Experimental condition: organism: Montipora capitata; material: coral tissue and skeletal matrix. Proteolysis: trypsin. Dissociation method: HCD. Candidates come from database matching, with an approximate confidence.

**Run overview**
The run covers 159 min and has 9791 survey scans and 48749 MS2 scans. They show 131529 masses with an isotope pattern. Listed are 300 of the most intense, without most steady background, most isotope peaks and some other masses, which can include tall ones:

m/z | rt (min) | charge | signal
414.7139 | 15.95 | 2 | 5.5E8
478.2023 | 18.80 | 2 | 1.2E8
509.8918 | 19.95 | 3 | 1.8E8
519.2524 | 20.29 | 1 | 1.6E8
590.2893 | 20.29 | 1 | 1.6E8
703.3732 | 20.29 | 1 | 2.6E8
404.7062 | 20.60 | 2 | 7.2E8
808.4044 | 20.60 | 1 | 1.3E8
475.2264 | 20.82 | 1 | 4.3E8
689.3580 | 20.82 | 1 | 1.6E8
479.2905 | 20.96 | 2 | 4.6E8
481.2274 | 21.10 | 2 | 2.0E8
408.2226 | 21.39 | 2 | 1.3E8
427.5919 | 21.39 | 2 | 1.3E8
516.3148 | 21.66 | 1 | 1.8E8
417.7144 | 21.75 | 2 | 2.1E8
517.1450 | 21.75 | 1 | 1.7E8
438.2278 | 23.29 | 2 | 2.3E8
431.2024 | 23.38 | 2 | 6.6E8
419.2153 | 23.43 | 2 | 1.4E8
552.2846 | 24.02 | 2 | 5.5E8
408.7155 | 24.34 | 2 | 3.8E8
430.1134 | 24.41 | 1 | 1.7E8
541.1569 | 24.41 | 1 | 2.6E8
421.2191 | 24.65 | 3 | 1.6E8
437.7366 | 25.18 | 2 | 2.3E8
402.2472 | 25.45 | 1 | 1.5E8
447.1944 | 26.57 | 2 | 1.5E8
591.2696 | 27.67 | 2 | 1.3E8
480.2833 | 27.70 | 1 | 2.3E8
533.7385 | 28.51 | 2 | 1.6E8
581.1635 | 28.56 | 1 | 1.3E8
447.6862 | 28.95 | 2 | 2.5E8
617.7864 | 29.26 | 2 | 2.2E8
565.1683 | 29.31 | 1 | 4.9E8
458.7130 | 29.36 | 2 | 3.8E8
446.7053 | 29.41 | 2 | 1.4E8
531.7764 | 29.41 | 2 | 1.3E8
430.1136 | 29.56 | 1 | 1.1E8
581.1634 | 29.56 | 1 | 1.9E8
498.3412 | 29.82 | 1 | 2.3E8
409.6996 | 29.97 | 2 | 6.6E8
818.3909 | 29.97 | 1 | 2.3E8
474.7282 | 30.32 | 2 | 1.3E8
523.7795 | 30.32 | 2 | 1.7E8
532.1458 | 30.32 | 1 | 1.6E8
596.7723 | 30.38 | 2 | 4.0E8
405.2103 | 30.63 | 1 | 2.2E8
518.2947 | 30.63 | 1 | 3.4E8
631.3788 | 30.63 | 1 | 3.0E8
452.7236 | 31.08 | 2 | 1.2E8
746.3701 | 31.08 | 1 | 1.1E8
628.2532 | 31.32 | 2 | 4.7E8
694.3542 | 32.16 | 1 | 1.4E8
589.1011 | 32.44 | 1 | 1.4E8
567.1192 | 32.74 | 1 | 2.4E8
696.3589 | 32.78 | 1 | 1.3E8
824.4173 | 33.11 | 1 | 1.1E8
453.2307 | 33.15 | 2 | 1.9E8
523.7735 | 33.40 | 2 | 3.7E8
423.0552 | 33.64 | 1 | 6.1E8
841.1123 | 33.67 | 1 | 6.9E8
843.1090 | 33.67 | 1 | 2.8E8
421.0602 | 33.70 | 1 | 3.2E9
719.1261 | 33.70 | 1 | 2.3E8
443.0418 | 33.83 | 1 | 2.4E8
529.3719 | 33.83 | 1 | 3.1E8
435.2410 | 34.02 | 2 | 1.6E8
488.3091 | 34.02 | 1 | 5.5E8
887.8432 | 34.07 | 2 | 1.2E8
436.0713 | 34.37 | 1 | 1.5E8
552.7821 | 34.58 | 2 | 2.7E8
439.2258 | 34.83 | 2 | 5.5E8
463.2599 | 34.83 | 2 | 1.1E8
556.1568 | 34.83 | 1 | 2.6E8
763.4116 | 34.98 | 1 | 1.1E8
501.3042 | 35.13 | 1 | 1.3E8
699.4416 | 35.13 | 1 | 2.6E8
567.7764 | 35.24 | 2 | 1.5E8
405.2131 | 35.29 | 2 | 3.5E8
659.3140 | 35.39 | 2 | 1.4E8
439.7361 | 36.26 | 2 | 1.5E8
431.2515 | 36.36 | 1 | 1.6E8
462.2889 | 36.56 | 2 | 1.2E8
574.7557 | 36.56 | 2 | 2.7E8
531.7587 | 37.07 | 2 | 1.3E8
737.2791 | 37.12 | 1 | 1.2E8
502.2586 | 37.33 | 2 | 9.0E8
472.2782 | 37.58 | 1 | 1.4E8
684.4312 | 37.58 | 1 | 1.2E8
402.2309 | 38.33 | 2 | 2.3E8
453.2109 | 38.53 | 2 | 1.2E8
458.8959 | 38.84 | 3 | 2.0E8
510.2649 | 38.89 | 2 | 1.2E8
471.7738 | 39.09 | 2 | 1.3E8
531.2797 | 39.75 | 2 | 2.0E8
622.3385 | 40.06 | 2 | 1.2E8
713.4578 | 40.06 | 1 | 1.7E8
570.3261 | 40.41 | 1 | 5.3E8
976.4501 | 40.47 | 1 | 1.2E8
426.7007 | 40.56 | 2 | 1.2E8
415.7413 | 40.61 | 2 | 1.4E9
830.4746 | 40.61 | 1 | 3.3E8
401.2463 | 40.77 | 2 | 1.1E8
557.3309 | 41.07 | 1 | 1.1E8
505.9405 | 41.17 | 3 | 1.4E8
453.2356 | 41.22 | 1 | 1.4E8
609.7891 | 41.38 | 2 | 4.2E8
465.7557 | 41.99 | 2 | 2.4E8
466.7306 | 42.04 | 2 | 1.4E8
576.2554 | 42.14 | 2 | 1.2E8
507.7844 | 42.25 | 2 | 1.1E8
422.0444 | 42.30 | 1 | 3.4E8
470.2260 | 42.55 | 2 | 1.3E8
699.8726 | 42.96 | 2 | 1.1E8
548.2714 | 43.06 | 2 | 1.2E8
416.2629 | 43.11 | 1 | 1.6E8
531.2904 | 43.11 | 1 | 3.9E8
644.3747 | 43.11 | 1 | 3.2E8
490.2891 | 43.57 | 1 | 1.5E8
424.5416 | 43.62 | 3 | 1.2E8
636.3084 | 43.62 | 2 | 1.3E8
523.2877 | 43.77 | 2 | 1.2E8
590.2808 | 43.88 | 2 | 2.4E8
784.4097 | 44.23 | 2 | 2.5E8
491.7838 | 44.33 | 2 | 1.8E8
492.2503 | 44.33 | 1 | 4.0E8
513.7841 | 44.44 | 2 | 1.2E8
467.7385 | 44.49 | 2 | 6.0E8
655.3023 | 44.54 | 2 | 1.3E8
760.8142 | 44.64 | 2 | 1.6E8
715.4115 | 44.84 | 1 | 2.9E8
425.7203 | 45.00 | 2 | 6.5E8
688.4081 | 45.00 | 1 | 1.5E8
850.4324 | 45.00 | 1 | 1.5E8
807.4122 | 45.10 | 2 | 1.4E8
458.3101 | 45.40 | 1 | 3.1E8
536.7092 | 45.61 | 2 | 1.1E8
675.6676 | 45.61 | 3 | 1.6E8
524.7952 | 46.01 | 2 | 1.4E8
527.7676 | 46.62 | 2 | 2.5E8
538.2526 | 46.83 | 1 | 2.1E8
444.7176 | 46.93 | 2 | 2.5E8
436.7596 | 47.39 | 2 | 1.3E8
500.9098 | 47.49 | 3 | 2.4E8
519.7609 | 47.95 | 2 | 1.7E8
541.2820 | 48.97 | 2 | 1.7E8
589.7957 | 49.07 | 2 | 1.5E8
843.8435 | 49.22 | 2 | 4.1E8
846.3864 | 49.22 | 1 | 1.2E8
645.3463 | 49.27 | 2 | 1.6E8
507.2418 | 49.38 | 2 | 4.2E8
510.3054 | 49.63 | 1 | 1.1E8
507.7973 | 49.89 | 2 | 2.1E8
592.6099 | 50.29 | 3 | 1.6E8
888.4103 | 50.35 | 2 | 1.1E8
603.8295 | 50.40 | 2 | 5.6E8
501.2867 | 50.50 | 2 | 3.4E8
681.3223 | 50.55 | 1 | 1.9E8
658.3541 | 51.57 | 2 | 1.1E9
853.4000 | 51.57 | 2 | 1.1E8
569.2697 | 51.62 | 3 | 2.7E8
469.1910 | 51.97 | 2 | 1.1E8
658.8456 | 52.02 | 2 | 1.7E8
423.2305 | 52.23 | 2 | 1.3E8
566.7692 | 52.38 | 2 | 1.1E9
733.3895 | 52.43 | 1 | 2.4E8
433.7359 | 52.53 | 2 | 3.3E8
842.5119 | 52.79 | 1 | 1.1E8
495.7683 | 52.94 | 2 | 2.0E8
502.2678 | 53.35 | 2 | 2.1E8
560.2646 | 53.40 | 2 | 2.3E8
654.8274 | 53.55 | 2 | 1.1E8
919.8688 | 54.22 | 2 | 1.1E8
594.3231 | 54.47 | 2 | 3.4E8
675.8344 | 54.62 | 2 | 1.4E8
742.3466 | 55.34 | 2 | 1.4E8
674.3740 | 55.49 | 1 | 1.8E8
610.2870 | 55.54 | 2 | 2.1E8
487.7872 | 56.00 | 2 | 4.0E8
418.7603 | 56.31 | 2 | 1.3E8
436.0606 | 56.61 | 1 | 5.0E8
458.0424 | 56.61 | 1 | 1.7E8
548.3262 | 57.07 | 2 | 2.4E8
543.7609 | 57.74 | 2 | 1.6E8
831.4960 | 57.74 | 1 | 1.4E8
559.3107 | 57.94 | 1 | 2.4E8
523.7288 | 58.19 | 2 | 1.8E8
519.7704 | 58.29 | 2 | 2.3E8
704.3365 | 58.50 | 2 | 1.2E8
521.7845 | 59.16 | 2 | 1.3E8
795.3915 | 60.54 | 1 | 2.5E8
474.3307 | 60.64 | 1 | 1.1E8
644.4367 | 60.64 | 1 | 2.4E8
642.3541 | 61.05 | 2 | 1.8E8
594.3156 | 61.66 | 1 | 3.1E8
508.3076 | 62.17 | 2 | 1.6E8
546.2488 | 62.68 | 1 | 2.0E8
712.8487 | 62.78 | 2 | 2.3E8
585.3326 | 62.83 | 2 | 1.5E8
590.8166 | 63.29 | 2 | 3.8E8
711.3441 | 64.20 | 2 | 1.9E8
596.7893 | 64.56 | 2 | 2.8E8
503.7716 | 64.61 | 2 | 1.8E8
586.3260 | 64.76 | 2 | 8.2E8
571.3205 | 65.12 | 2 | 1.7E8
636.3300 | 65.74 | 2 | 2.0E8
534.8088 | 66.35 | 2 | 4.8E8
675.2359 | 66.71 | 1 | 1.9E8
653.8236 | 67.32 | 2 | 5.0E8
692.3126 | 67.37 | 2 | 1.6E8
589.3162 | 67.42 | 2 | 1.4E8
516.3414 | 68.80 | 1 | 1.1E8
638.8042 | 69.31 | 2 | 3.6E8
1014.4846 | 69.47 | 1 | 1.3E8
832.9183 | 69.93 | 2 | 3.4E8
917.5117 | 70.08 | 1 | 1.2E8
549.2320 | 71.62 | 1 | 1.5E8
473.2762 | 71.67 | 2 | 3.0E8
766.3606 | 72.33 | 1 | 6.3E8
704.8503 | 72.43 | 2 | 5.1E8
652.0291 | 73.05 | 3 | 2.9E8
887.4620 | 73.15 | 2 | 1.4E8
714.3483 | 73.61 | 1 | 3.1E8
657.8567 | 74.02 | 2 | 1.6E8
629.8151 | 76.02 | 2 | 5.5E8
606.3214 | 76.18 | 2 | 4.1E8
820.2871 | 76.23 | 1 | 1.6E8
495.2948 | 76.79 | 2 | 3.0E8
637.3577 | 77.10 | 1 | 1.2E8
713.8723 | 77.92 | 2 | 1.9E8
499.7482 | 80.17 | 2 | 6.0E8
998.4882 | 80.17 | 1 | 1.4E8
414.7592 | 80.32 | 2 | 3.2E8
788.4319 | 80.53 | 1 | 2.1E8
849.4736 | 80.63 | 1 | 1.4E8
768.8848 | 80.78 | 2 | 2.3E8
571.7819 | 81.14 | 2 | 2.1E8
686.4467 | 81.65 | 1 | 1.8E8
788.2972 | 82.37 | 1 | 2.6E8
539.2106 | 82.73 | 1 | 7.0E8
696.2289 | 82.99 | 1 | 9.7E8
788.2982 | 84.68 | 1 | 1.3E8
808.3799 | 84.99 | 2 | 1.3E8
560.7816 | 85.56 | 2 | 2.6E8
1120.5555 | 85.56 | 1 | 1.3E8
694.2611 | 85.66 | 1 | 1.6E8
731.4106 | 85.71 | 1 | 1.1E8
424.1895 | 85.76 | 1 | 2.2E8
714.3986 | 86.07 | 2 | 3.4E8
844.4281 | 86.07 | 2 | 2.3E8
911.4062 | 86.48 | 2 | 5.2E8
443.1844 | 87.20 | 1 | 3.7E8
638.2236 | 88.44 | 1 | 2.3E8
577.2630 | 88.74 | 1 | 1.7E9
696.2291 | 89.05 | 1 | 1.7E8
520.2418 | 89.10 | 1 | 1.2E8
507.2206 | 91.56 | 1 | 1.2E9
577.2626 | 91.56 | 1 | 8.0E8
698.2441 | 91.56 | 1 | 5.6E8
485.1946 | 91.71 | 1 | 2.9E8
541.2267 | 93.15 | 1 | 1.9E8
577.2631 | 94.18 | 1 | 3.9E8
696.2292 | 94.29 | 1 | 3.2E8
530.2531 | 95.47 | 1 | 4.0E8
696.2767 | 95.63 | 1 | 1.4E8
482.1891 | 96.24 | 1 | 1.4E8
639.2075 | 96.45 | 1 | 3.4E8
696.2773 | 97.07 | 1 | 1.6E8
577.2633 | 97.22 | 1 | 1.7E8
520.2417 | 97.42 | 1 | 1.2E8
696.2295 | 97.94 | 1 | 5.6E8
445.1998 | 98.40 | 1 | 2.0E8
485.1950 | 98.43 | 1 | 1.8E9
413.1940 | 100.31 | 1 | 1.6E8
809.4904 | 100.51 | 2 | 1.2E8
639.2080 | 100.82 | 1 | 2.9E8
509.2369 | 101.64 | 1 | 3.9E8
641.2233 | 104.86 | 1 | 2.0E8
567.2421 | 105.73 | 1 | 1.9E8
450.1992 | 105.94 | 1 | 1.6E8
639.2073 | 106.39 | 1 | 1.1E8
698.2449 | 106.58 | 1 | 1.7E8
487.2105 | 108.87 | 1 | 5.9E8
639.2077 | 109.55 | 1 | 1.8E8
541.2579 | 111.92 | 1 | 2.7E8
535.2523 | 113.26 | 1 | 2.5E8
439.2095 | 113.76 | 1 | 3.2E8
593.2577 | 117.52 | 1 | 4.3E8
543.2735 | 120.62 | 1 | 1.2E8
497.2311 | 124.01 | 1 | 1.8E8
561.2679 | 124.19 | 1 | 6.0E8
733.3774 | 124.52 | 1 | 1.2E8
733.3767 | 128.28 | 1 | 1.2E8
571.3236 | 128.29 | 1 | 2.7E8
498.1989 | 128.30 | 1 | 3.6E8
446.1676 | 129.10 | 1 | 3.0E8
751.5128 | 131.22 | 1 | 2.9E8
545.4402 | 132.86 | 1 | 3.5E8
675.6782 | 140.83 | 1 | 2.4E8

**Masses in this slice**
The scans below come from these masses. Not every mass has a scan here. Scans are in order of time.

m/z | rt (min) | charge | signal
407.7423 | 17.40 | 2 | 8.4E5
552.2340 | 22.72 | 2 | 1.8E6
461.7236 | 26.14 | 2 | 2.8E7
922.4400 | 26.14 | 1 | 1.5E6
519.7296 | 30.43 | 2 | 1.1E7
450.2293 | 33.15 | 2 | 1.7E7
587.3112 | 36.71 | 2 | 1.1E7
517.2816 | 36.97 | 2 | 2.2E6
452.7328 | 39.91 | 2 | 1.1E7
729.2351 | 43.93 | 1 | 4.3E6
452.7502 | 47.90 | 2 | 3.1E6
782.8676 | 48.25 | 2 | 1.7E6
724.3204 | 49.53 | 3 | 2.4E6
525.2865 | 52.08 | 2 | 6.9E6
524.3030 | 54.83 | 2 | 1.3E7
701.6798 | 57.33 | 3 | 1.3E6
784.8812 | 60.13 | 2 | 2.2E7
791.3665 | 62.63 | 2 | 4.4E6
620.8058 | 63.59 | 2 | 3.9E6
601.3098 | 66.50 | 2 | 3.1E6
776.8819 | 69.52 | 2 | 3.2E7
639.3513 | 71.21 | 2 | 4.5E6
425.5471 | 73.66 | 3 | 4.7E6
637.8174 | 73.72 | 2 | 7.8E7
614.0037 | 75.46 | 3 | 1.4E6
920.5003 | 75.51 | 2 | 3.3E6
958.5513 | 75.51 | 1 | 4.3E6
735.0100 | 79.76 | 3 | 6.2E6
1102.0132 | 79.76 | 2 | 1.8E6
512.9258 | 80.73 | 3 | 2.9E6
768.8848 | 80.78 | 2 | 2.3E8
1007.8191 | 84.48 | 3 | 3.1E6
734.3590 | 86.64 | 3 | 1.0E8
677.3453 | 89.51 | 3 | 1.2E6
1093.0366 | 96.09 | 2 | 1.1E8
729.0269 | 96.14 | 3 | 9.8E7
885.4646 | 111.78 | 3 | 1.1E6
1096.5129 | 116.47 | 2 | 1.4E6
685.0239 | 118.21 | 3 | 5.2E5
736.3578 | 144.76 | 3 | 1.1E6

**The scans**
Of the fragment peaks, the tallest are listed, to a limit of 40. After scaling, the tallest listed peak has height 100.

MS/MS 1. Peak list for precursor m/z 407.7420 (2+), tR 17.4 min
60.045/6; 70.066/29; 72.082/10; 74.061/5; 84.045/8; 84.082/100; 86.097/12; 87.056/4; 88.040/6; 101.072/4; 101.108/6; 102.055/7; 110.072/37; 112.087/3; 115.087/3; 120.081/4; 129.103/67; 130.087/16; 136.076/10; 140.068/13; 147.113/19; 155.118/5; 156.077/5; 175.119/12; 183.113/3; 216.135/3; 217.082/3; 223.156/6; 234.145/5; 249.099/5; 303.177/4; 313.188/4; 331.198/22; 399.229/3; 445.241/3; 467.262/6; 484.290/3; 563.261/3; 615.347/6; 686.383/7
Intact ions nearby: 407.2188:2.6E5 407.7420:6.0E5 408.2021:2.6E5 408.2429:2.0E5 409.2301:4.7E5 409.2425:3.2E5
Proposed peptide: KAAVNPSK
Confidence: probable, 90%
Matched peaks: 60.045: imm. S, 70.066: imm. P, 72.082: imm. V, 84.082: imm. K-NH3, 87.056: imm. N, 101.108: a1, 129.103: y1-H2O, 130.087: y1-NH3, 147.113: y1, 183.113: b2-NH3, 216.135: y2-H2O, 234.145: y2, 313.188: y3-H2O, 331.198: y3, 399.229: parent-NH3 2+, 445.241: y4, 467.262: b5-NH3, 484.290: b5, 615.347: y6, 686.383: y7

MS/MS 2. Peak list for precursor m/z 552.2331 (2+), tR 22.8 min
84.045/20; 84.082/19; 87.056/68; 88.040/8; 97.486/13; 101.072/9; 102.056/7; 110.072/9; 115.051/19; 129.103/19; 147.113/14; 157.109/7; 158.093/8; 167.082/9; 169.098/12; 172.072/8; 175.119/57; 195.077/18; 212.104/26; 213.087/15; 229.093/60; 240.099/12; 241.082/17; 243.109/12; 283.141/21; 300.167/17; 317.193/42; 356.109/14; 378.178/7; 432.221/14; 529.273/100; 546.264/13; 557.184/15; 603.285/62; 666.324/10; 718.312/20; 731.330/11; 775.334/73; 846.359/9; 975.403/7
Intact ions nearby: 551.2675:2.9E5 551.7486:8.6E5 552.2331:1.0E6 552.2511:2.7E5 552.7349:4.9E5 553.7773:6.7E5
Proposed peptide: QEDSDPDAAR
Confidence: secure, 99%
Matched peaks: 84.045: imm. E-H2O, 88.040: imm. D, 101.072: a1, 102.056: imm. E, 157.109: y1-H2O, 158.093: y1-NH3, 175.119: y1, 240.099: b2-H2O, 241.082: b2-NH3, 300.167: y3-NH3, 317.193: y3, 356.109: b3-NH3, 432.221: y4, 529.273: y5, 557.184: b5-H2O, 731.330: y7, 846.359: y8, 975.403: y9
Likely also present: GGNVGDGGGAADR/2 at m/z 551.75, with 115.051: b2, 229.093: b3, 546.264: y6, 603.285: y7, 718.312: y8, 775.334: y9

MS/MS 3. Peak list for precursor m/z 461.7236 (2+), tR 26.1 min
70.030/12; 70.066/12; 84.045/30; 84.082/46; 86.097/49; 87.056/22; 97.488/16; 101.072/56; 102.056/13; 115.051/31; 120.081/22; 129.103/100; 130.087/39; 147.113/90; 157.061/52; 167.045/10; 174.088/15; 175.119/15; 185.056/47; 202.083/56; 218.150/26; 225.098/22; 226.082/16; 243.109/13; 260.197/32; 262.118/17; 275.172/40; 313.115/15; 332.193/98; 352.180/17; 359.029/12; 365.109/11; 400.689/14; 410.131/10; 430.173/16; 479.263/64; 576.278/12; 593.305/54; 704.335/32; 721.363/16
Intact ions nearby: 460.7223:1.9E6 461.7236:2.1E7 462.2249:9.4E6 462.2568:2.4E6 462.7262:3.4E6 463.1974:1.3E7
Proposed peptide: SNQNFGGAK
Confidence: secure, 99%
Matched peaks: 84.045: imm. Q-NH3, 84.082: imm. K-NH3, 87.056: imm. N, 101.072: imm. Q, 115.051: GG internal, 120.081: imm. F, 129.103: y1-H2O, 130.087: y1-NH3, 147.113: y1, 174.088: a2, 185.056: b2-NH3, 202.083: b2, 218.150: y2, 243.109: NQ internal, 262.118: NF internal, 275.172: y3, 313.115: b3-NH3, 332.193: y4, 479.263: y5, 576.278: y6-NH3, 593.305: y6, 704.335: y7-NH3, 721.363: y7

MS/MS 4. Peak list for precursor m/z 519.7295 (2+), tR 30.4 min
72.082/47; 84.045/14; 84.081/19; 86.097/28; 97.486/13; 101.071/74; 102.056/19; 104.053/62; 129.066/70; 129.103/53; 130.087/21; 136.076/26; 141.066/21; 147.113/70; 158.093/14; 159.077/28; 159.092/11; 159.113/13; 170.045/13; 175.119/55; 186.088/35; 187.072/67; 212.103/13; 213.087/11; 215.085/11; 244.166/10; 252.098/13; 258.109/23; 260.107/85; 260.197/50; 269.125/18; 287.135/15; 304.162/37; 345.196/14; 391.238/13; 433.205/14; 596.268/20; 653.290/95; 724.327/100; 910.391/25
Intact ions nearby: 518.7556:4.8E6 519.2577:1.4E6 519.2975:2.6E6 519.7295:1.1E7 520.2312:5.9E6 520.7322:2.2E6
Proposed peptide: GAGEAGYEER
Confidence: secure, 99%
Matched peaks: 84.045: imm. E-H2O, 101.071: a2, 102.056: imm. E, 129.066: b2, 136.076: imm. Y, 158.093: a3, 159.077: GE-CO internal, 175.119: y1, 186.088: b3, 187.072: GE internal, 258.109: AGE internal, 287.135: y2-NH3, 304.162: y2, 433.205: y3, 596.268: y4, 653.290: y5, 724.327: y6, 910.391: y8

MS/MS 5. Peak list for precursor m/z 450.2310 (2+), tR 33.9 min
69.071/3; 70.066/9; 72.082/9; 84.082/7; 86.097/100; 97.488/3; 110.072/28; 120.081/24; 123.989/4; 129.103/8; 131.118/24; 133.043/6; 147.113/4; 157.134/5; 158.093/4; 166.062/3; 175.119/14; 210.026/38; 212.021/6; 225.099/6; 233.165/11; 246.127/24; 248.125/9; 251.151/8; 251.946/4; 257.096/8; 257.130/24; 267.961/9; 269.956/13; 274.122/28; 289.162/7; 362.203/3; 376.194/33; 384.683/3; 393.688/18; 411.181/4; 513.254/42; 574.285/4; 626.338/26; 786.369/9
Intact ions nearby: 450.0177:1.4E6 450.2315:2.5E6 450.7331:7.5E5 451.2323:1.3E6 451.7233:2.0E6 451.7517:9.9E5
Proposed peptide: IC[Carbamidomethyl]IHSGGR
Confidence: secure, 99%
Matched peaks: 86.097: imm. L/I, 110.072: imm. H, 133.043: imm. C(cam), 158.093: y1-NH3, 175.119: y1, 225.099: HS internal, 246.127: a2, 248.125: y5-H2O 2+, 251.151: IH internal, 257.130: y5 2+, 274.122: b2, 289.162: y3, 376.194: y4, 384.683: y7-H2O 2+, 393.688: y7 2+, 411.181: C[Carbamidomethyl]IH internal, 513.254: y5, 626.338: y6, 786.369: y7

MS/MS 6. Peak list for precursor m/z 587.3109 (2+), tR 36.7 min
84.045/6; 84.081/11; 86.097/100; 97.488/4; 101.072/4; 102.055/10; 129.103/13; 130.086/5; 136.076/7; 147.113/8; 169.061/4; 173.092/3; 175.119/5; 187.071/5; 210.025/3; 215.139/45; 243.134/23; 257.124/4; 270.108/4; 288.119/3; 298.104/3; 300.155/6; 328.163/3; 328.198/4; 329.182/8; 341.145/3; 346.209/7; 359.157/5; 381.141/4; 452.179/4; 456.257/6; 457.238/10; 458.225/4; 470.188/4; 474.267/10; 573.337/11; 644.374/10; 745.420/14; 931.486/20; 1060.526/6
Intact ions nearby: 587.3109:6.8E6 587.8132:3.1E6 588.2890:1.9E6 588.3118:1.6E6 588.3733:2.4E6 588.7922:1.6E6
Proposed peptide: IEGETAVQQAK
Confidence: secure, 99%
Matched peaks: 84.045: imm. E-H2O, 84.081: imm. K-NH3, 86.097: imm. L/I, 101.072: imm. Q, 102.055: imm. E, 129.103: y1-H2O, 130.086: y1-NH3, 147.113: y1, 169.061: EG-H2O internal, 173.092: TA internal, 187.071: EG internal, 215.139: a2, 243.134: b2, 257.124: QQ internal, 270.108: GET-H2O internal, 288.119: GET internal, 300.155: b3, 328.163: QQA internal, 328.198: y3-H2O, 329.182: y3-NH3, 346.209: y3, 359.157: GETA internal, 456.257: y4-H2O, 457.238: y4-NH3, 474.267: y4, 573.337: y5, 644.374: y6, 745.420: y7, 931.486: y9, 1060.526: y10

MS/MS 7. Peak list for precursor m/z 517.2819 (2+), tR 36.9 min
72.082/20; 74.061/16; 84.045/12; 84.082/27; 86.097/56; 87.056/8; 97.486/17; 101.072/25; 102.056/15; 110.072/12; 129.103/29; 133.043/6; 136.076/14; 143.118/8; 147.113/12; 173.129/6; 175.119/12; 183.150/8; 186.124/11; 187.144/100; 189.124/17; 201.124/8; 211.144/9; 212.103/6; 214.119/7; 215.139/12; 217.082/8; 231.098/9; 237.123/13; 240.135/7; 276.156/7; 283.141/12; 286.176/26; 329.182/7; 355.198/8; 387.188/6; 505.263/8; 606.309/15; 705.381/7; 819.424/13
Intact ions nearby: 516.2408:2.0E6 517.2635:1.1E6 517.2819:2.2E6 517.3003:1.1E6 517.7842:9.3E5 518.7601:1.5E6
Proposed peptide: TINVTTQEK
Confidence: secure, 99%
Matched peaks: 72.082: imm. V, 74.061: a1, 84.045: imm. E-H2O, 84.082: imm. K-NH3, 86.097: imm. L/I, 87.056: imm. N, 101.072: imm. Q, 102.056: imm. E, 129.103: y1-H2O, 147.113: y1, 173.129: VT-CO internal, 186.124: NV-CO internal, 187.144: a2, 201.124: VT internal, 214.119: NV internal, 215.139: b2, 276.156: y2, 329.182: b3, 387.188: y3-NH3, 505.263: y4, 606.309: y5, 705.381: y6, 819.424: y7

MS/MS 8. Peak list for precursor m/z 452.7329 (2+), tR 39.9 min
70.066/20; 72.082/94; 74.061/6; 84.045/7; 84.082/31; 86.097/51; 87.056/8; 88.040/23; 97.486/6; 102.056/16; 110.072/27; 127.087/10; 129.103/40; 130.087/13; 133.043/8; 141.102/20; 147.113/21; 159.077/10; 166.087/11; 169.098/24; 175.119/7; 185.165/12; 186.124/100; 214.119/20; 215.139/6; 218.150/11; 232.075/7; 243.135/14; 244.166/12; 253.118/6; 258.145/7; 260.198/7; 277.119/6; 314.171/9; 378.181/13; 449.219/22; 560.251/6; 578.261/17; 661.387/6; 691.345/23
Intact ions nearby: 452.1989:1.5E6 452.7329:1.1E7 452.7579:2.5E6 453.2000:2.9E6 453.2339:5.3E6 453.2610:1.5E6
Proposed peptide: NVLEAC[Carbamidomethyl]AK
Confidence: secure, 99%
Matched peaks: 72.082: imm. V, 84.045: imm. E-H2O, 84.082: imm. K-NH3, 86.097: imm. L/I, 87.056: a1, 102.056: imm. E, 129.103: y1-H2O, 130.087: y1-NH3, 133.043: imm. C(cam), 147.113: y1, 186.124: a2, 214.119: b2, 215.139: LE-CO internal, 218.150: y2, 232.075: AC[Carbamidomethyl] internal, 243.135: LE internal, 314.171: LEA internal, 378.181: y3, 449.219: y4, 560.251: y5-H2O, 578.261: y5, 691.345: y6

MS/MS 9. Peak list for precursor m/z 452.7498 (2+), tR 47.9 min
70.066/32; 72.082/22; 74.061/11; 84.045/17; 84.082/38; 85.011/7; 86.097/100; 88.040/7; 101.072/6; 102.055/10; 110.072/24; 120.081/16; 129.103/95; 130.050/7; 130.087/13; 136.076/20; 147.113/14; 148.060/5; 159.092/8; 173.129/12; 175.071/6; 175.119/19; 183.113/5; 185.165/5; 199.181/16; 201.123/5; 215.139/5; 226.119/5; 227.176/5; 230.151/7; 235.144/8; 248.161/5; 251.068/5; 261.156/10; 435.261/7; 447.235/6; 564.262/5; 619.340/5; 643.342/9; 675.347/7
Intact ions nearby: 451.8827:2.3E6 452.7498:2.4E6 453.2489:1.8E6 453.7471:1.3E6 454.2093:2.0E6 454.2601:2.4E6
Proposed peptide: TKIDWNK
Confidence: uncertain, 55%
Other possibilities: something else, uncertain, 45%
Matched peaks: 74.061: a1, 84.082: imm. K-NH3, 86.097: imm. L/I, 88.040: imm. D, 129.103: y1-H2O, 130.087: y1-NH3, 147.113: y1, 159.092: imm. W, 230.151: b2, 261.156: y2, 447.235: y3, 675.347: y5

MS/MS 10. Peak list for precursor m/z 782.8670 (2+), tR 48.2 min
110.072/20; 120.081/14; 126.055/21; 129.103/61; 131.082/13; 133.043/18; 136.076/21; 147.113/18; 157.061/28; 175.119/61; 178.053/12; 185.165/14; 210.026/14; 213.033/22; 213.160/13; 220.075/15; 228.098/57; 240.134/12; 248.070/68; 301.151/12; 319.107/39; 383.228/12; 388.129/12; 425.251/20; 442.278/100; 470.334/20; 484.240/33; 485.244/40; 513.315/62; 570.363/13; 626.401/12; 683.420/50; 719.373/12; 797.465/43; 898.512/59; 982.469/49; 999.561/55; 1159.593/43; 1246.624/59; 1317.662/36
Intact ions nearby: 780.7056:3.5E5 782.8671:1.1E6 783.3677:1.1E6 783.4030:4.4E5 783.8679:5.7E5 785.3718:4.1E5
Proposed peptide: SC[Carbamidomethyl]ASC[Carbamidomethyl]TTNGLAPAVR
Confidence: secure, 99%
Matched peaks: 133.043: imm. C(cam), 175.119: y1, 220.075: a2, 240.134: APA internal, 248.070: b2, 319.107: b3, 388.129: b4-H2O, 425.251: y4-NH3, 442.278: y4, 513.315: y5, 626.401: y6, 683.420: y7, 797.465: y8, 898.512: y9, 999.561: y10, 1159.593: y11, 1246.624: y12, 1317.662: y13

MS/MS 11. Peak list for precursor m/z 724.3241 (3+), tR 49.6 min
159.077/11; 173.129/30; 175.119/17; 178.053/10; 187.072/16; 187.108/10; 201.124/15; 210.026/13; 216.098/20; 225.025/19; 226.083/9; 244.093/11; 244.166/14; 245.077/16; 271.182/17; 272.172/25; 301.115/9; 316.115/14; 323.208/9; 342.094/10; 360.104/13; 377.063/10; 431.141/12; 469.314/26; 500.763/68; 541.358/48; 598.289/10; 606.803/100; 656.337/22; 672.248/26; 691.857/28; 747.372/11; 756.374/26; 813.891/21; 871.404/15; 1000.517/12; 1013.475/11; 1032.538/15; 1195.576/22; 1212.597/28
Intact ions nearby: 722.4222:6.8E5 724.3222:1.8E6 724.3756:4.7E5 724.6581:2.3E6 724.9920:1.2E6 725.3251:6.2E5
Proposed peptide: ADNEDDEAVPDSEQDIRPR
Confidence: secure, 99%
Matched peaks: 159.077: a2, 175.119: y1, 187.072: b2, 216.098: NE-CO internal, 226.083: NE-H2O internal, 244.093: NE internal, 245.077: ED internal, 271.182: y4 2+, 272.172: y2, 301.115: b3, 316.115: DEA internal, 342.094: EDD-H2O internal, 360.104: EDD internal, 431.141: DDEA internal, 500.763: y8 2+, 541.358: y4, 598.289: y10-NH3 2+, 606.803: y10 2+, 656.337: y11 2+, 672.248: PDSEQD internal, 691.857: y12 2+, 747.372: y13-H2O 2+, 756.374: y13 2+, 813.891: y14 2+, 871.404: y15 2+, 1000.517: y8, 1195.576: y10-NH3, 1212.597: y10

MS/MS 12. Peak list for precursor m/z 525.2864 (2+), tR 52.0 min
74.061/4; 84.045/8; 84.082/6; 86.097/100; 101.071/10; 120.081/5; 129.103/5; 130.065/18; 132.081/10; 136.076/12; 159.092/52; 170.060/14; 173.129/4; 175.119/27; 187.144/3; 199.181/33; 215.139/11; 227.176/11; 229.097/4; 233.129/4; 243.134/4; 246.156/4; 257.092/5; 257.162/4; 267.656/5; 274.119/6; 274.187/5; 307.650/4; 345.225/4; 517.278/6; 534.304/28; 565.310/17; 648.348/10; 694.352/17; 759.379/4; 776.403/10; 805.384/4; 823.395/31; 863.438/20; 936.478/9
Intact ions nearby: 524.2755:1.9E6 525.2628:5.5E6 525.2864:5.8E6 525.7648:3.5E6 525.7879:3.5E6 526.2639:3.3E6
Proposed peptide: ILEEGYVAR
Confidence: secure, 99%
Matched peaks: 84.045: imm. E-H2O, 86.097: imm. L/I, 136.076: imm. Y, 175.119: y1, 199.181: a2, 215.139: LE-CO internal, 227.176: b2, 243.134: LE internal, 246.156: y2, 345.225: y3, 565.310: y5, 694.352: y6, 805.384: y7-H2O, 823.395: y7, 936.478: y8

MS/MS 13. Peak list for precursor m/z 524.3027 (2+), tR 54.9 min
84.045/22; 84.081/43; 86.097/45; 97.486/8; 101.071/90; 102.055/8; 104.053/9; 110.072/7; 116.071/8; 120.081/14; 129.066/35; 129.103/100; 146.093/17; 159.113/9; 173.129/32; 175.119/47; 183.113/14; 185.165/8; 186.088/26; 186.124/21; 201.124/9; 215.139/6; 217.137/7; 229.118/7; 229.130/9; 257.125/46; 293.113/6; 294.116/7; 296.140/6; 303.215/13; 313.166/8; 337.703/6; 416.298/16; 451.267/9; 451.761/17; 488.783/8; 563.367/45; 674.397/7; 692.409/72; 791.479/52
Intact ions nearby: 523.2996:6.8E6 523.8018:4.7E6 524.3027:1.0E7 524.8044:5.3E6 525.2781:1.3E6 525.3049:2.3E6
Proposed peptide: AGQVEFLKR
Confidence: secure, 99%
Matched peaks: 84.045: imm. E-H2O, 84.081: imm. K-NH3, 86.097: imm. L/I, 101.071: a2, 102.055: imm. E, 120.081: imm. F, 129.066: b2, 175.119: y1, 186.088: GQ internal, 201.124: VE-CO internal, 229.118: VE internal, 229.130: a3, 257.125: b3, 303.215: y2, 337.703: y5-H2O 2+, 416.298: y3, 451.267: y7-H2O 2+, 451.761: y7-NH3 2+, 488.783: y8 2+, 563.367: y4, 674.397: y5-H2O, 692.409: y5, 791.479: y6

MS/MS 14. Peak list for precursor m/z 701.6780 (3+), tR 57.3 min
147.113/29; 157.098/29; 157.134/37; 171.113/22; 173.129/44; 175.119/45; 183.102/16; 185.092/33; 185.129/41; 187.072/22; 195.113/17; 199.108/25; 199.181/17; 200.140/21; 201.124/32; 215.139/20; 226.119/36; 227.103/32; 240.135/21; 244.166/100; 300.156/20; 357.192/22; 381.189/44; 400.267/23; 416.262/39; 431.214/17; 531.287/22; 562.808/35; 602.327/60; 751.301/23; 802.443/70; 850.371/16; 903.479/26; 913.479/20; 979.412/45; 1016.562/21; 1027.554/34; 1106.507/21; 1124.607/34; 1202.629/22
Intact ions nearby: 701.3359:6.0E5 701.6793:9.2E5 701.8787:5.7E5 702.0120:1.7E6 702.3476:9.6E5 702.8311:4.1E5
Proposed peptide: SPEANDHVEPPQTVADQIR
Confidence: secure, 99%
Matched peaks: 157.098: a2, 171.113: VA internal, 173.129: TV-CO internal, 175.119: y1, 185.092: b2, 187.072: AD internal, 195.113: PP internal, 199.108: PE-CO internal, 201.124: TV internal, 226.119: PQ internal, 227.103: PE internal, 416.262: y3, 531.287: y4, 562.808: y10 2+, 602.327: y5, 751.301: b7, 802.443: y7, 850.371: b8, 913.479: y8-NH3, 979.412: b9, 1027.554: y9, 1124.607: y10

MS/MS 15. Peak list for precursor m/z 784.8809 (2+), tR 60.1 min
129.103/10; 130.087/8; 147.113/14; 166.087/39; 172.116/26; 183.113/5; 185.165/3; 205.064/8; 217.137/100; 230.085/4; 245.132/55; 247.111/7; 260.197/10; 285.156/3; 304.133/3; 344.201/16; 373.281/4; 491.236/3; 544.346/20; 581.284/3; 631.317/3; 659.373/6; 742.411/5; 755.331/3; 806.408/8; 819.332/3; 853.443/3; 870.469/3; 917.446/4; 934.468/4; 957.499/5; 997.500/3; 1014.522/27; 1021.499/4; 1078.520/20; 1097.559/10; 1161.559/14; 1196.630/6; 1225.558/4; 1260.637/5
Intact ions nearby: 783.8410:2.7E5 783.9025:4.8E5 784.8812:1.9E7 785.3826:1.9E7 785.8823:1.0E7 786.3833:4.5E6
Proposed peptide: MIVM[Oxidation]GSQM[Oxidation]DGNLLK
Confidence: secure, 99%
Matched peaks: 129.103: y1-H2O, 130.087: y1-NH3, 147.113: y1, 205.064: M[Oxidation]G internal, 217.137: a2, 245.132: b2, 247.111: VM[Oxidation] internal, 260.197: y2, 285.156: GNL internal, 304.133: VM[Oxidation]G internal, 344.201: b3, 373.281: y3, 491.236: b4, 544.346: y5, 659.373: y6, 742.411: y7-CH4SO, 806.408: y7, 870.469: y8-CH4SO, 917.446: y8-NH3, 934.468: y8, 957.499: y9-CH4SO, 1014.522: y10-CH4SO, 1021.499: y9, 1078.520: y10, 1161.559: y11-CH4SO, 1225.558: y11

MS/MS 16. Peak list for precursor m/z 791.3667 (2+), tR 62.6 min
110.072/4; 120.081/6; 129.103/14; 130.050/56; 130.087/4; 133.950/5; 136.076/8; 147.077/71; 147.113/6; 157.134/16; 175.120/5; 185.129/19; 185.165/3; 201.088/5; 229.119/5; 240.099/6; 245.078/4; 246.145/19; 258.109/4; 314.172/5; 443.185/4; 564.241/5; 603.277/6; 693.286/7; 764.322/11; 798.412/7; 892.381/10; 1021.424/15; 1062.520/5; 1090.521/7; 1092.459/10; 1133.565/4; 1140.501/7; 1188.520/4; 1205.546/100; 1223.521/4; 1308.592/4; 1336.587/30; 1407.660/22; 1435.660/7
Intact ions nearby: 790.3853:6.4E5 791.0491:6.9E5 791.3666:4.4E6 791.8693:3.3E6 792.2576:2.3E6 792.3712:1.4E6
Proposed peptide: LAEQAERYEDMAR
Confidence: probable, 90%
Matched peaks: 136.076: imm. Y, 157.134: a2, 175.120: y1, 185.129: b2, 314.172: b3, 564.241: RYED internal, 603.277: b10 2+, 798.412: b7, 1062.520: a9, 1090.521: b9, 1188.520: b10-NH3, 1205.546: b10, 1308.592: a11, 1336.587: b11

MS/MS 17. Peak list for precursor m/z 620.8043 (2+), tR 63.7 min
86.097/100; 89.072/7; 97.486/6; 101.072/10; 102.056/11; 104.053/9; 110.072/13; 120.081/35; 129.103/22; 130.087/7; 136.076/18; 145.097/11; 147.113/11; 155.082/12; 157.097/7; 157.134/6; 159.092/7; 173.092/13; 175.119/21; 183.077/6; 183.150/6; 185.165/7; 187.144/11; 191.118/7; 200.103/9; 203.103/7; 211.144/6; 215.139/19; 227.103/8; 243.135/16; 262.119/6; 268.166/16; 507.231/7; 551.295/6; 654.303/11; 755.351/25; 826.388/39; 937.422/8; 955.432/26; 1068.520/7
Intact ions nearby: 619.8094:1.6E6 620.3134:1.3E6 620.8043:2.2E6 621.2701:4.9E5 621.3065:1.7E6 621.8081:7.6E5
Proposed peptide: ATLEATCFQTR
Confidence: secure, 99%
Matched peaks: 86.097: imm. L/I, 101.072: imm. Q, 102.056: imm. E, 120.081: imm. F, 145.097: a2, 155.082: b2-H2O, 173.092: b2, 175.119: y1, 187.144: TL-CO internal, 215.139: TL internal, 243.135: LE internal, 268.166: b3-H2O, 551.295: y4, 654.303: y5, 755.351: y6, 826.388: y7, 937.422: y8-H2O, 955.432: y8, 1068.520: y9

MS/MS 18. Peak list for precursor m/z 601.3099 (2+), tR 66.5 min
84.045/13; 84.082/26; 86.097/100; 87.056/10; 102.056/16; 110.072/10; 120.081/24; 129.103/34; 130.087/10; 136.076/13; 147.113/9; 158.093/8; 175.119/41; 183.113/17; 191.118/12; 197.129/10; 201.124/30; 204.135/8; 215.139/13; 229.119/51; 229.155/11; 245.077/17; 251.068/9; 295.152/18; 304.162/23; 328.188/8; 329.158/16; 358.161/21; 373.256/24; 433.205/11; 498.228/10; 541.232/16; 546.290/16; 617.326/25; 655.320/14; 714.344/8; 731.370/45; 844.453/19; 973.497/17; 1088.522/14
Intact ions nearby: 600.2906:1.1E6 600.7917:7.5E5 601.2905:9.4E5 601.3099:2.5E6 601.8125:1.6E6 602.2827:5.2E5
Proposed peptide: LDELNALEER
Confidence: secure, 99%
Matched peaks: 84.045: imm. E-H2O, 86.097: imm. L/I, 87.056: imm. N, 102.056: imm. E, 158.093: y1-NH3, 175.119: y1, 201.124: a2, 229.119: b2, 245.077: DE internal, 304.162: y2, 358.161: b3, 433.205: y3, 546.290: y4, 617.326: y5, 714.344: y6-NH3, 731.370: y6, 844.453: y7, 973.497: y8, 1088.522: y9

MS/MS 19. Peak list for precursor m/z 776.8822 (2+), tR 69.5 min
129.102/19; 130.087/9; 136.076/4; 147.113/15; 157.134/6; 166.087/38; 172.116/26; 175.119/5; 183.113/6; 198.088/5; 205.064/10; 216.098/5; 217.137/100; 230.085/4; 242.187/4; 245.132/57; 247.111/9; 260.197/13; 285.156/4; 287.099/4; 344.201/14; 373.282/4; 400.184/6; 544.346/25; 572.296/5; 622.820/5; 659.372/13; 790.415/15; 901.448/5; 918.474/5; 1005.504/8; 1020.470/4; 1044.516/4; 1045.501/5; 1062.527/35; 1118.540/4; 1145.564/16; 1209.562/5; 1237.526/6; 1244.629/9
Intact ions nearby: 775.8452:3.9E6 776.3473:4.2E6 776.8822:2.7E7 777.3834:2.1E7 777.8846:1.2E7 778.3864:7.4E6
Compared with scan 15, the neutral mass is about 16.00 Da lighter. Shared peaks include scan 15's b2, b3, y1, y2, y3, y5 and y6. Moved by the same mass: scan 15's y7 to 790.415, y8 to 918.474, y9 to 1005.504, y10 to 1062.527, y11 to 1209.562.
Proposed peptide: MIVM[Oxidation]GSQMDGNLLK
Confidence: secure, 99%
Matched peaks: 129.102: y1-H2O, 130.087: y1-NH3, 147.113: y1, 198.088: SQ-H2O internal, 205.064: M[Oxidation]G internal, 216.098: SQ internal, 217.137: a2, 242.187: y2-H2O, 245.132: b2, 247.111: VM[Oxidation] internal, 260.197: y2, 285.156: GNL internal, 287.099: DGN internal, 344.201: b3, 373.282: y3, 400.184: DGNL internal, 544.346: y5, 659.372: y6, 790.415: y7, 901.448: y8-NH3, 918.474: y8, 1005.504: y9, 1044.516: y10-H2O, 1045.501: y10-NH3, 1062.527: y10, 1145.564: y11-CH4SO, 1209.562: y11, 1244.629: y12-CH4SO

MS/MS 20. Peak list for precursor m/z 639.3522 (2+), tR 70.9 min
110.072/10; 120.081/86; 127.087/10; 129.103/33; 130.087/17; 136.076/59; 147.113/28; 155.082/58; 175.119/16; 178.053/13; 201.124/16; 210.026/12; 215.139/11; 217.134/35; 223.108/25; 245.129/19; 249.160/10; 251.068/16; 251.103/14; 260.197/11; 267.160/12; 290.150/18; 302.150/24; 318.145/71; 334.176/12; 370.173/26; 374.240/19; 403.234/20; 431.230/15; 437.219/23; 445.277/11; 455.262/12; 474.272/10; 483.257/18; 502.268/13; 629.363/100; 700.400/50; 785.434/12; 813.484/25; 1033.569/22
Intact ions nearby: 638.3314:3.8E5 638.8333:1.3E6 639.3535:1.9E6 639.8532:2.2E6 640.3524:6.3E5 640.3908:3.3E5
Proposed peptide: FPGYLAPSANLK
Confidence: secure, 99%
Matched peaks: 120.081: imm. F, 127.087: PG-CO internal, 129.103: y1-H2O, 130.087: y1-NH3, 136.076: imm. Y, 147.113: y1, 155.082: PG internal, 217.134: a2, 245.129: b2, 260.197: y2, 302.150: b3, 318.145: PGY internal, 334.176: GYL internal, 370.173: PSAN internal, 374.240: y3, 431.230: PGYL internal, 445.277: y4, 483.257: PSANL internal, 502.268: PGYLA internal, 629.363: y6, 700.400: y7, 813.484: y8, 1033.569: y10

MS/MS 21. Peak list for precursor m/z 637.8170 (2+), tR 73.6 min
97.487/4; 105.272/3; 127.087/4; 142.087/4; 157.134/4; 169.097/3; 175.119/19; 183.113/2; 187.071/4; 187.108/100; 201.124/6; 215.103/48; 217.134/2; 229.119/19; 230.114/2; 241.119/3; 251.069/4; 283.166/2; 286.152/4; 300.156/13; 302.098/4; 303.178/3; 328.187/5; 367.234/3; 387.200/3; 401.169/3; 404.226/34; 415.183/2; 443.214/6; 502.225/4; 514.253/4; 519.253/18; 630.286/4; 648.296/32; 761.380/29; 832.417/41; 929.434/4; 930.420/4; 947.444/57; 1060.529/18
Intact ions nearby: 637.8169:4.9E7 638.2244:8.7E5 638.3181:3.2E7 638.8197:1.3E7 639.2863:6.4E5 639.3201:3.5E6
Proposed peptide: DVIDALEDTQR
Confidence: secure, 99%
Matched peaks: 175.119: y1, 187.071: DA internal, 187.108: a2, 201.124: ID-CO internal, 215.103: b2, 229.119: ID internal, 230.114: TQ internal, 286.152: y2-NH3, 300.156: IDA internal, 303.178: y2, 328.187: b3, 387.200: y3-NH3, 404.226: y3, 443.214: b4, 502.225: y4-NH3, 514.253: b5, 519.253: y4, 630.286: y5-H2O, 648.296: y5, 761.380: y6, 832.417: y7, 929.434: y8-H2O, 930.420: y8-NH3, 947.444: y8, 1060.529: y9

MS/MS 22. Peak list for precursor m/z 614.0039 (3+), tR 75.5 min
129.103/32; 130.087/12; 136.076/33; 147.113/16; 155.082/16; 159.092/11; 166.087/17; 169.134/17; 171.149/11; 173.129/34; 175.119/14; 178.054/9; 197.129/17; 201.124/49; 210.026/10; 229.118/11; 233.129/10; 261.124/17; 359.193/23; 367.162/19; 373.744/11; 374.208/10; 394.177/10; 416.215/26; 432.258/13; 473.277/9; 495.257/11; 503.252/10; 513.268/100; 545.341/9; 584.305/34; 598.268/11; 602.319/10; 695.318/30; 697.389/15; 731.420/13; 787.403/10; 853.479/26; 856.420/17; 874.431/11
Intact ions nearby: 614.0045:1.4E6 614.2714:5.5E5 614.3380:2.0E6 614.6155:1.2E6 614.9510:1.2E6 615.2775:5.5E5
Proposed peptide: VPYIEGQSIGVIAPGPDK
Confidence: secure, 99%
Matched peaks: 129.103: y1-H2O, 130.087: y1-NH3, 136.076: imm. Y, 147.113: y1, 155.082: PG internal, 169.134: a2, 173.129: SI-CO internal, 197.129: b2, 201.124: SI internal, 233.129: PY-CO internal, 261.124: PY internal, 359.193: y3, 367.162: PGPD internal, 374.208: PYI internal, 416.215: y4, 473.277: b4, 495.257: y5-H2O, 503.252: PYIE internal, 513.268: y5, 584.305: y6, 602.319: b5, 697.389: y7, 787.403: b7, 853.479: y9, 856.420: b8-H2O, 874.431: b8

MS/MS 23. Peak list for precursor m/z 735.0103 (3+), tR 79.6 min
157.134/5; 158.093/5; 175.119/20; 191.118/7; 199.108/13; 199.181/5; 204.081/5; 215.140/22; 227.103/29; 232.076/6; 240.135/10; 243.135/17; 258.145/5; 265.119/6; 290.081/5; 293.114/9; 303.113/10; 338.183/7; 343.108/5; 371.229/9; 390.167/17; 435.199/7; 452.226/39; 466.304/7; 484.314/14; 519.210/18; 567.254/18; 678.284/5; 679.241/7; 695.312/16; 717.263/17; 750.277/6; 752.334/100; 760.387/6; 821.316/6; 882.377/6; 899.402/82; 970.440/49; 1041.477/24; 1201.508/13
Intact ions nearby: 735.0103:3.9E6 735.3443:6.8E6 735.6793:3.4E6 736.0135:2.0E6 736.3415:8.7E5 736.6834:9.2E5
Proposed peptide: IEKLPEYEC[Carbamidomethyl]AAFGQDNYR
Confidence: secure, 99%
Matched peaks: 158.093: y1-NH3, 175.119: y1, 199.108: PE-CO internal, 204.081: C[Carbamidomethyl]A-CO internal, 215.140: a2, 227.103: PE internal, 232.076: C[Carbamidomethyl]A internal, 240.135: EK-H2O internal, 243.135: b2, 258.145: EK internal, 265.119: EY-CO internal, 290.081: EC[Carbamidomethyl] internal, 293.114: EY internal, 303.113: C[Carbamidomethyl]AA internal, 338.183: y2, 371.229: b3, 390.167: PEY internal, 435.199: y3-NH3, 452.226: y3, 466.304: b4-H2O, 484.314: b4, 519.210: PEYE internal, 567.254: y4, 678.284: y5-NH3, 679.241: PEYEC[Carbamidomethyl] internal, 695.312: y5, 750.277: PEYEC[Carbamidomethyl]A internal, 752.334: y6, 882.377: y7-NH3, 899.402: y7, 970.440: y8, 1041.477: y9, 1201.508: y10

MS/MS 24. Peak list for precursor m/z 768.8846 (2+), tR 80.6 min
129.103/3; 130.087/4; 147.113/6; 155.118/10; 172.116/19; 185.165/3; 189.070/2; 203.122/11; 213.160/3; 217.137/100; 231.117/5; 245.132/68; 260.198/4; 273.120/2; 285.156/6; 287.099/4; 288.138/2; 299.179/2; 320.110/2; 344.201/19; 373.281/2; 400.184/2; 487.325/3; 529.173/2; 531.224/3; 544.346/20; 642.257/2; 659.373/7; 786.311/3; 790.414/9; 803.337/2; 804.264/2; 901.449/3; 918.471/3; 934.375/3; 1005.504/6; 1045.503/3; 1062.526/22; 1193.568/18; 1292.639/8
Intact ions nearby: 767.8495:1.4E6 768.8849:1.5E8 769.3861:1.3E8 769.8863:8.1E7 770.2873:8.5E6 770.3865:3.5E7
Compared with scan 19, the neutral mass is about 16.00 Da lighter. Recurring here: scan 19's y2, y3, y5, y6, y7, y8, y9 and y10. Moved by the same mass: scan 19's y11 to 1193.568.
Proposed peptide: MIVMGSQMDGNLLK
Confidence: secure, 99%
Matched peaks: 129.103: y1-H2O, 130.087: y1-NH3, 147.113: y1, 185.165: IV-CO internal, 189.070: MG internal, 203.122: VM-CO internal, 213.160: IV internal, 217.137: a2, 231.117: VM internal, 245.132: b2, 260.198: y2, 273.120: GSQ internal, 285.156: GNL internal, 287.099: DGN internal, 288.138: VMG internal, 344.201: b3, 373.281: y3, 400.184: DGNL internal, 487.325: y4, 544.346: y5, 659.373: y6, 790.414: y7, 901.449: y8-NH3, 918.471: y8, 1005.504: y9, 1045.503: y10-NH3, 1062.526: y10, 1193.568: y11, 1292.639: y12

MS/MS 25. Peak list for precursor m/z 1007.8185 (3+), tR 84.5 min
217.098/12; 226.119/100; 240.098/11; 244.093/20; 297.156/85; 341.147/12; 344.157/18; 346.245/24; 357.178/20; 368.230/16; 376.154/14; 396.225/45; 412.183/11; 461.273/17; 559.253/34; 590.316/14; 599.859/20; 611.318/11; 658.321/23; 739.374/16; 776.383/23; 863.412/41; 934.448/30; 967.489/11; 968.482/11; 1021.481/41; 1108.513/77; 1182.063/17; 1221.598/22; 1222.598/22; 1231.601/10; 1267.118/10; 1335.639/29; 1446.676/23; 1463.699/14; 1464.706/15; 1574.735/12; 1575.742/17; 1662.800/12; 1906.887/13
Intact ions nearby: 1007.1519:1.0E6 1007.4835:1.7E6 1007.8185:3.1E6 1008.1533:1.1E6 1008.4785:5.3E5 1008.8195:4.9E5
Proposed peptide: FDPQ[Deamidated]VVSQQLDQAQQSLSSASGEEDKAK
Confidence: uncertain, 40%
Other possibilities: FDPQVVSQQLDQAQQSLSSASGEEDKAK picked at isotope +1, outside chance, 15%; FDPQVVSQQLDQAQ[Deamidated]QSLSSASGEEDKAK, outside chance, 5%; FDPQVVSQ[Deamidated]QLDQAQQSLSSASGEEDKAK, outside chance, 5%; something else, outside chance, 35%
The 1 Da shift has two readings: isotope or deamidation.
Matched peaks (best match): 344.157: SQQ internal, 346.245: y3, 357.178: QLD internal, 461.273: y4, 590.316: y5, 776.383: y7, 863.412: y8, 934.448: y9, 1021.481: y10, 1108.513: y11, 1221.598: y12, 1222.598: y12 isotope, 1267.118: y24 2+

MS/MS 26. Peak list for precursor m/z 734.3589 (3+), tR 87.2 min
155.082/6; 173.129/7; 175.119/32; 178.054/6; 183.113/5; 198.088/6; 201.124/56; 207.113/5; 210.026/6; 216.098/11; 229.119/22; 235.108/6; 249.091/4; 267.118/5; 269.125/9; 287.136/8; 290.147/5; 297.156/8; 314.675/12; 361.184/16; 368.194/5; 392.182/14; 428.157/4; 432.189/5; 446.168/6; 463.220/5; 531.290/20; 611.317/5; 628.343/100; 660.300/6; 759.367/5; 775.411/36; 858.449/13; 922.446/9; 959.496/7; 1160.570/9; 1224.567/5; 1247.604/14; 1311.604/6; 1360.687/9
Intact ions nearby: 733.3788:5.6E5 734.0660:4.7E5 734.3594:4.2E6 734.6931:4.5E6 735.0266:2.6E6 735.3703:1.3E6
Proposed peptide: no reliable match

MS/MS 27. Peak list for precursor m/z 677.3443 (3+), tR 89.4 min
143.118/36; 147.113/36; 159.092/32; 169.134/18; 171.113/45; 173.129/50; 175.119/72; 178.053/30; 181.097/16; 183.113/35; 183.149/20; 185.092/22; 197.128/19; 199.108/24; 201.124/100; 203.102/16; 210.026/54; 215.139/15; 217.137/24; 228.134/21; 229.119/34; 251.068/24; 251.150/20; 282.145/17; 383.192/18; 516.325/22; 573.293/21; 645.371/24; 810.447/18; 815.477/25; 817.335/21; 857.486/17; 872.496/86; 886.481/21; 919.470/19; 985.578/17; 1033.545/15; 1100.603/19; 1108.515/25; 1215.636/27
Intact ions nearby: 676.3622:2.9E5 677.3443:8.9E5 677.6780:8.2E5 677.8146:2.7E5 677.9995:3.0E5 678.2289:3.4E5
Proposed peptide: EVPTTTWDDIGGLENVKR
Confidence: secure, 99%
Matched peaks: 143.118: IG-CO internal, 159.092: imm. W, 169.134: VP-CO internal, 171.113: IG internal, 175.119: y1, 181.097: PT-H2O internal, 185.092: TT-H2O internal, 197.128: VP internal, 199.108: PT internal, 201.124: a2, 203.102: TT internal, 228.134: IGG internal, 229.119: b2, 516.325: y4, 645.371: y5, 815.477: y7, 872.496: y8, 985.578: y9, 1100.603: y10, 1215.636: y11

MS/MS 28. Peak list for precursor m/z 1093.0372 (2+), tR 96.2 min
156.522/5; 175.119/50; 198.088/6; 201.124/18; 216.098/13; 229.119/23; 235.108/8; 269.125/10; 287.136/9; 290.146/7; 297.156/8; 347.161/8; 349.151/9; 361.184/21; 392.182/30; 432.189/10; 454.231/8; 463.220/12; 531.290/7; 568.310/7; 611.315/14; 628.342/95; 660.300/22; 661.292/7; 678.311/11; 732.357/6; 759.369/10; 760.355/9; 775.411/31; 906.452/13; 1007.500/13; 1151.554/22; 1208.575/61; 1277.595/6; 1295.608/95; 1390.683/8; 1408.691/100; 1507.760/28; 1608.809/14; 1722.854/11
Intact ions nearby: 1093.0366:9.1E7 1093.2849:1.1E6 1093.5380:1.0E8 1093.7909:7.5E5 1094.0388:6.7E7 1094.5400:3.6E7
Proposed peptide: DLYANTVLSGGSTMFPGIADR
Confidence: secure, 99%
Matched peaks: 175.119: y1, 198.088: NT-H2O internal, 201.124: a2, 216.098: NT internal, 229.119: b2, 235.108: YA internal, 269.125: ANT-H2O internal, 287.136: ANT internal, 290.146: y2, 349.151: YAN internal, 361.184: y3, 392.182: b3, 454.231: PGIAD internal, 463.220: b4, 531.290: y5, 611.315: y6-NH3, 628.342: y6, 660.300: b6-H2O, 678.311: b6, 759.369: b7-H2O, 760.355: b7-NH3, 775.411: y7, 906.452: y8, 1007.500: y9, 1151.554: y11, 1208.575: y12, 1277.595: y13-H2O, 1295.608: y13, 1390.683: y14-H2O, 1408.691: y14, 1507.760: y15, 1608.809: y16, 1722.854: y17

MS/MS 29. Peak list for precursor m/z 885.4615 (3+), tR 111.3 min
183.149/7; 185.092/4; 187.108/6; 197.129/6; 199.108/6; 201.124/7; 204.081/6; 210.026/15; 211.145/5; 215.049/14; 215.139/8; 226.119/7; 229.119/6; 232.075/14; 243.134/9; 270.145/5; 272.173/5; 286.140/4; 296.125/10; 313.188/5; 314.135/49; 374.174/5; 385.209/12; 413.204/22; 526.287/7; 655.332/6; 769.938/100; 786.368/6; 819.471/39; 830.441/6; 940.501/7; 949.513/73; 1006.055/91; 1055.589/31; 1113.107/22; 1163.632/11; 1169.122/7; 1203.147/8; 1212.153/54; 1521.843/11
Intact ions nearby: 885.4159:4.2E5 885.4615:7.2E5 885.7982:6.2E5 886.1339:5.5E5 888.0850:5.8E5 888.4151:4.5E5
Proposed peptide: AC[Carbamidomethyl]PTDVLEMVPATINAAK[Methyl]QVASSPR[Methyl]
Confidence: outside chance, 30%
Other possibilities: something else, favoured, 70%
Matched peaks: 185.092: SP internal, 197.129: VP internal, 199.108: PT internal, 204.081: a2, 215.139: TI internal, 232.075: b2, 243.134: LE internal, 270.145: PAT internal, 296.125: PTD-H2O internal, 314.135: PTD internal, 374.174: LEM internal, 413.204: PTDV internal, 526.287: PTDVL internal, 655.332: PTDVLE internal, 769.938: y15 2+, 819.471: y16 2+, 940.501: y18-H2O 2+, 949.513: y18 2+, 1006.055: y19 2+, 1055.589: y20 2+, 1113.107: y21 2+, 1163.632: y22 2+, 1203.147: y23-H2O 2+, 1212.153: y23 2+, 1521.843: y15-NH3

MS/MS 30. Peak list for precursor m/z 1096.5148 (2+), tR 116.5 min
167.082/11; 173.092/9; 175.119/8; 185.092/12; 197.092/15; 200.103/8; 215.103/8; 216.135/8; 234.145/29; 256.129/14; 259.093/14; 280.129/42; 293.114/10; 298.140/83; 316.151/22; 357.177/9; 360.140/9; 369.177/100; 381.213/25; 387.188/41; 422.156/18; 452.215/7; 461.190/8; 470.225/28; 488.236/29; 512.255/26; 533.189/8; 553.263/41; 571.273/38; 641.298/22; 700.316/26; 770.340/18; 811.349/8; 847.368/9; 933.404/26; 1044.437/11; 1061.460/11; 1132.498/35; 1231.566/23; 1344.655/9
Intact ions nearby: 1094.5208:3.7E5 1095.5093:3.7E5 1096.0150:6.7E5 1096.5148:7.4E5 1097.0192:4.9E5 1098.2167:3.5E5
Proposed peptide: no confident match

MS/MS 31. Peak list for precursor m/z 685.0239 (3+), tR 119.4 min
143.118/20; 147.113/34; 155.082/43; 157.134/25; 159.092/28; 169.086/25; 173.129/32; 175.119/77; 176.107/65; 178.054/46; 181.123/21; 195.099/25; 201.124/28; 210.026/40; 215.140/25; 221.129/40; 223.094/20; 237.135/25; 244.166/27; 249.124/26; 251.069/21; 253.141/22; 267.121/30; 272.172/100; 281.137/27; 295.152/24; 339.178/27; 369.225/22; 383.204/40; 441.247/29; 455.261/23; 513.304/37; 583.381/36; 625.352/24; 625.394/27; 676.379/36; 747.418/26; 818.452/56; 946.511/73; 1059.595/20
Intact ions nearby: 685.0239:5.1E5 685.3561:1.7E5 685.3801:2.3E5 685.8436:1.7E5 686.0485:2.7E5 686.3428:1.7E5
Proposed peptide: FTPGTFTNQIQAAFKEPR
Confidence: probable, 90%
Matched peaks: 175.119: y1, 221.129: a2, 249.124: b2, 272.172: y2, 383.204: y3-H2O, 441.247: QIQA internal, 676.379: y5, 747.418: y6, 818.452: y7, 946.511: y8, 1059.595: y9

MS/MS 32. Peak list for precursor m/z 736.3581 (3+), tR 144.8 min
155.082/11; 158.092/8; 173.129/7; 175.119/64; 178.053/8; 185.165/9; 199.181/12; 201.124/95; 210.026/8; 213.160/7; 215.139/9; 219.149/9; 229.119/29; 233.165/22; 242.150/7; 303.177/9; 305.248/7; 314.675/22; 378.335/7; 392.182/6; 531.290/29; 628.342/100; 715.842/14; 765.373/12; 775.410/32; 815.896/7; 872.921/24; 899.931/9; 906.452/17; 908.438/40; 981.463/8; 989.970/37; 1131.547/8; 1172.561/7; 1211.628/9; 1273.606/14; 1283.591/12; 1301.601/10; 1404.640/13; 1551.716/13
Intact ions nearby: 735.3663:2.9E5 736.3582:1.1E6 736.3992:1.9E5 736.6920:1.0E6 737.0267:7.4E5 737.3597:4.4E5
Proposed peptide: not identified

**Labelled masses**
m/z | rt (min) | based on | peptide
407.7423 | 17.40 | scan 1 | KAAVNPSK
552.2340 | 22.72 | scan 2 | QEDSDPDAAR
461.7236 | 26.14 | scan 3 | SNQNFGGAK
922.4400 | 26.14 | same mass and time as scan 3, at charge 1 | SNQNFGGAK
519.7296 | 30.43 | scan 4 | GAGEAGYEER
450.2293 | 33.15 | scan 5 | IC[Carbamidomethyl]IHSGGR
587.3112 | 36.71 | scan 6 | IEGETAVQQAK
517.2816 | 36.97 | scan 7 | TINVTTQEK
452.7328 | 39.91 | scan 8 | NVLEAC[Carbamidomethyl]AK
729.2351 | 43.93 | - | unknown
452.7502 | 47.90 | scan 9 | TKIDWNK (uncertain)
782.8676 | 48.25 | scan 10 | SC[Carbamidomethyl]ASC[Carbamidomethyl]TTNGLAPAVR
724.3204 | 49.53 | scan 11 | ADNEDDEAVPDSEQDIRPR
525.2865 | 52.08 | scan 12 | ILEEGYVAR
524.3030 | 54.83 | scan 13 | AGQVEFLKR
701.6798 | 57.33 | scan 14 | SPEANDHVEPPQTVADQIR
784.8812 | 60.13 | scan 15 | MIVM[Oxidation]GSQM[Oxidation]DGNLLK
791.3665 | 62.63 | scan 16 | LAEQAERYEDMAR
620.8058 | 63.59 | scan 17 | ATLEATCFQTR
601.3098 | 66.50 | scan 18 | LDELNALEER
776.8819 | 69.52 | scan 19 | MIVM[Oxidation]GSQMDGNLLK
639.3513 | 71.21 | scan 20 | FPGYLAPSANLK
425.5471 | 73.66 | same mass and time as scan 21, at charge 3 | DVIDALEDTQR
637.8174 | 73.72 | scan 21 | DVIDALEDTQR
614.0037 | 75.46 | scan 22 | VPYIEGQSIGVIAPGPDK
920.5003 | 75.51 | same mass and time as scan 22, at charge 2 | VPYIEGQSIGVIAPGPDK
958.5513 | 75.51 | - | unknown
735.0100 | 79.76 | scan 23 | IEKLPEYEC[Carbamidomethyl]AAFGQDNYR
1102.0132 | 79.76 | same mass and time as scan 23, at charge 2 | IEKLPEYEC[Carbamidomethyl]AAFGQDNYR
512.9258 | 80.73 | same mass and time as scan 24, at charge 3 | MIVMGSQMDGNLLK
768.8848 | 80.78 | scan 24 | MIVMGSQMDGNLLK
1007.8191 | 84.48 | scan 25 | FDPQ[Deamidated]VVSQQLDQAQQSLSSASGEEDKAK (only a guess)
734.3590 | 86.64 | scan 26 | unknown
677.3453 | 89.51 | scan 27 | EVPTTTWDDIGGLENVKR
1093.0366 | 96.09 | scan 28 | DLYANTVLSGGSTMFPGIADR
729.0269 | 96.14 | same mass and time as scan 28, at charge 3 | DLYANTVLSGGSTMFPGIADR
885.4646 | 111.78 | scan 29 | AC[Carbamidomethyl]PTDVLEMVPATINAAK[Methyl]QVASSPR[Methyl] (only a guess)
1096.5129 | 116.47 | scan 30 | unknown
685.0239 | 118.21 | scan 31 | FTPGTFTNQIQAAFKEPR
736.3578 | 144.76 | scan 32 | unknown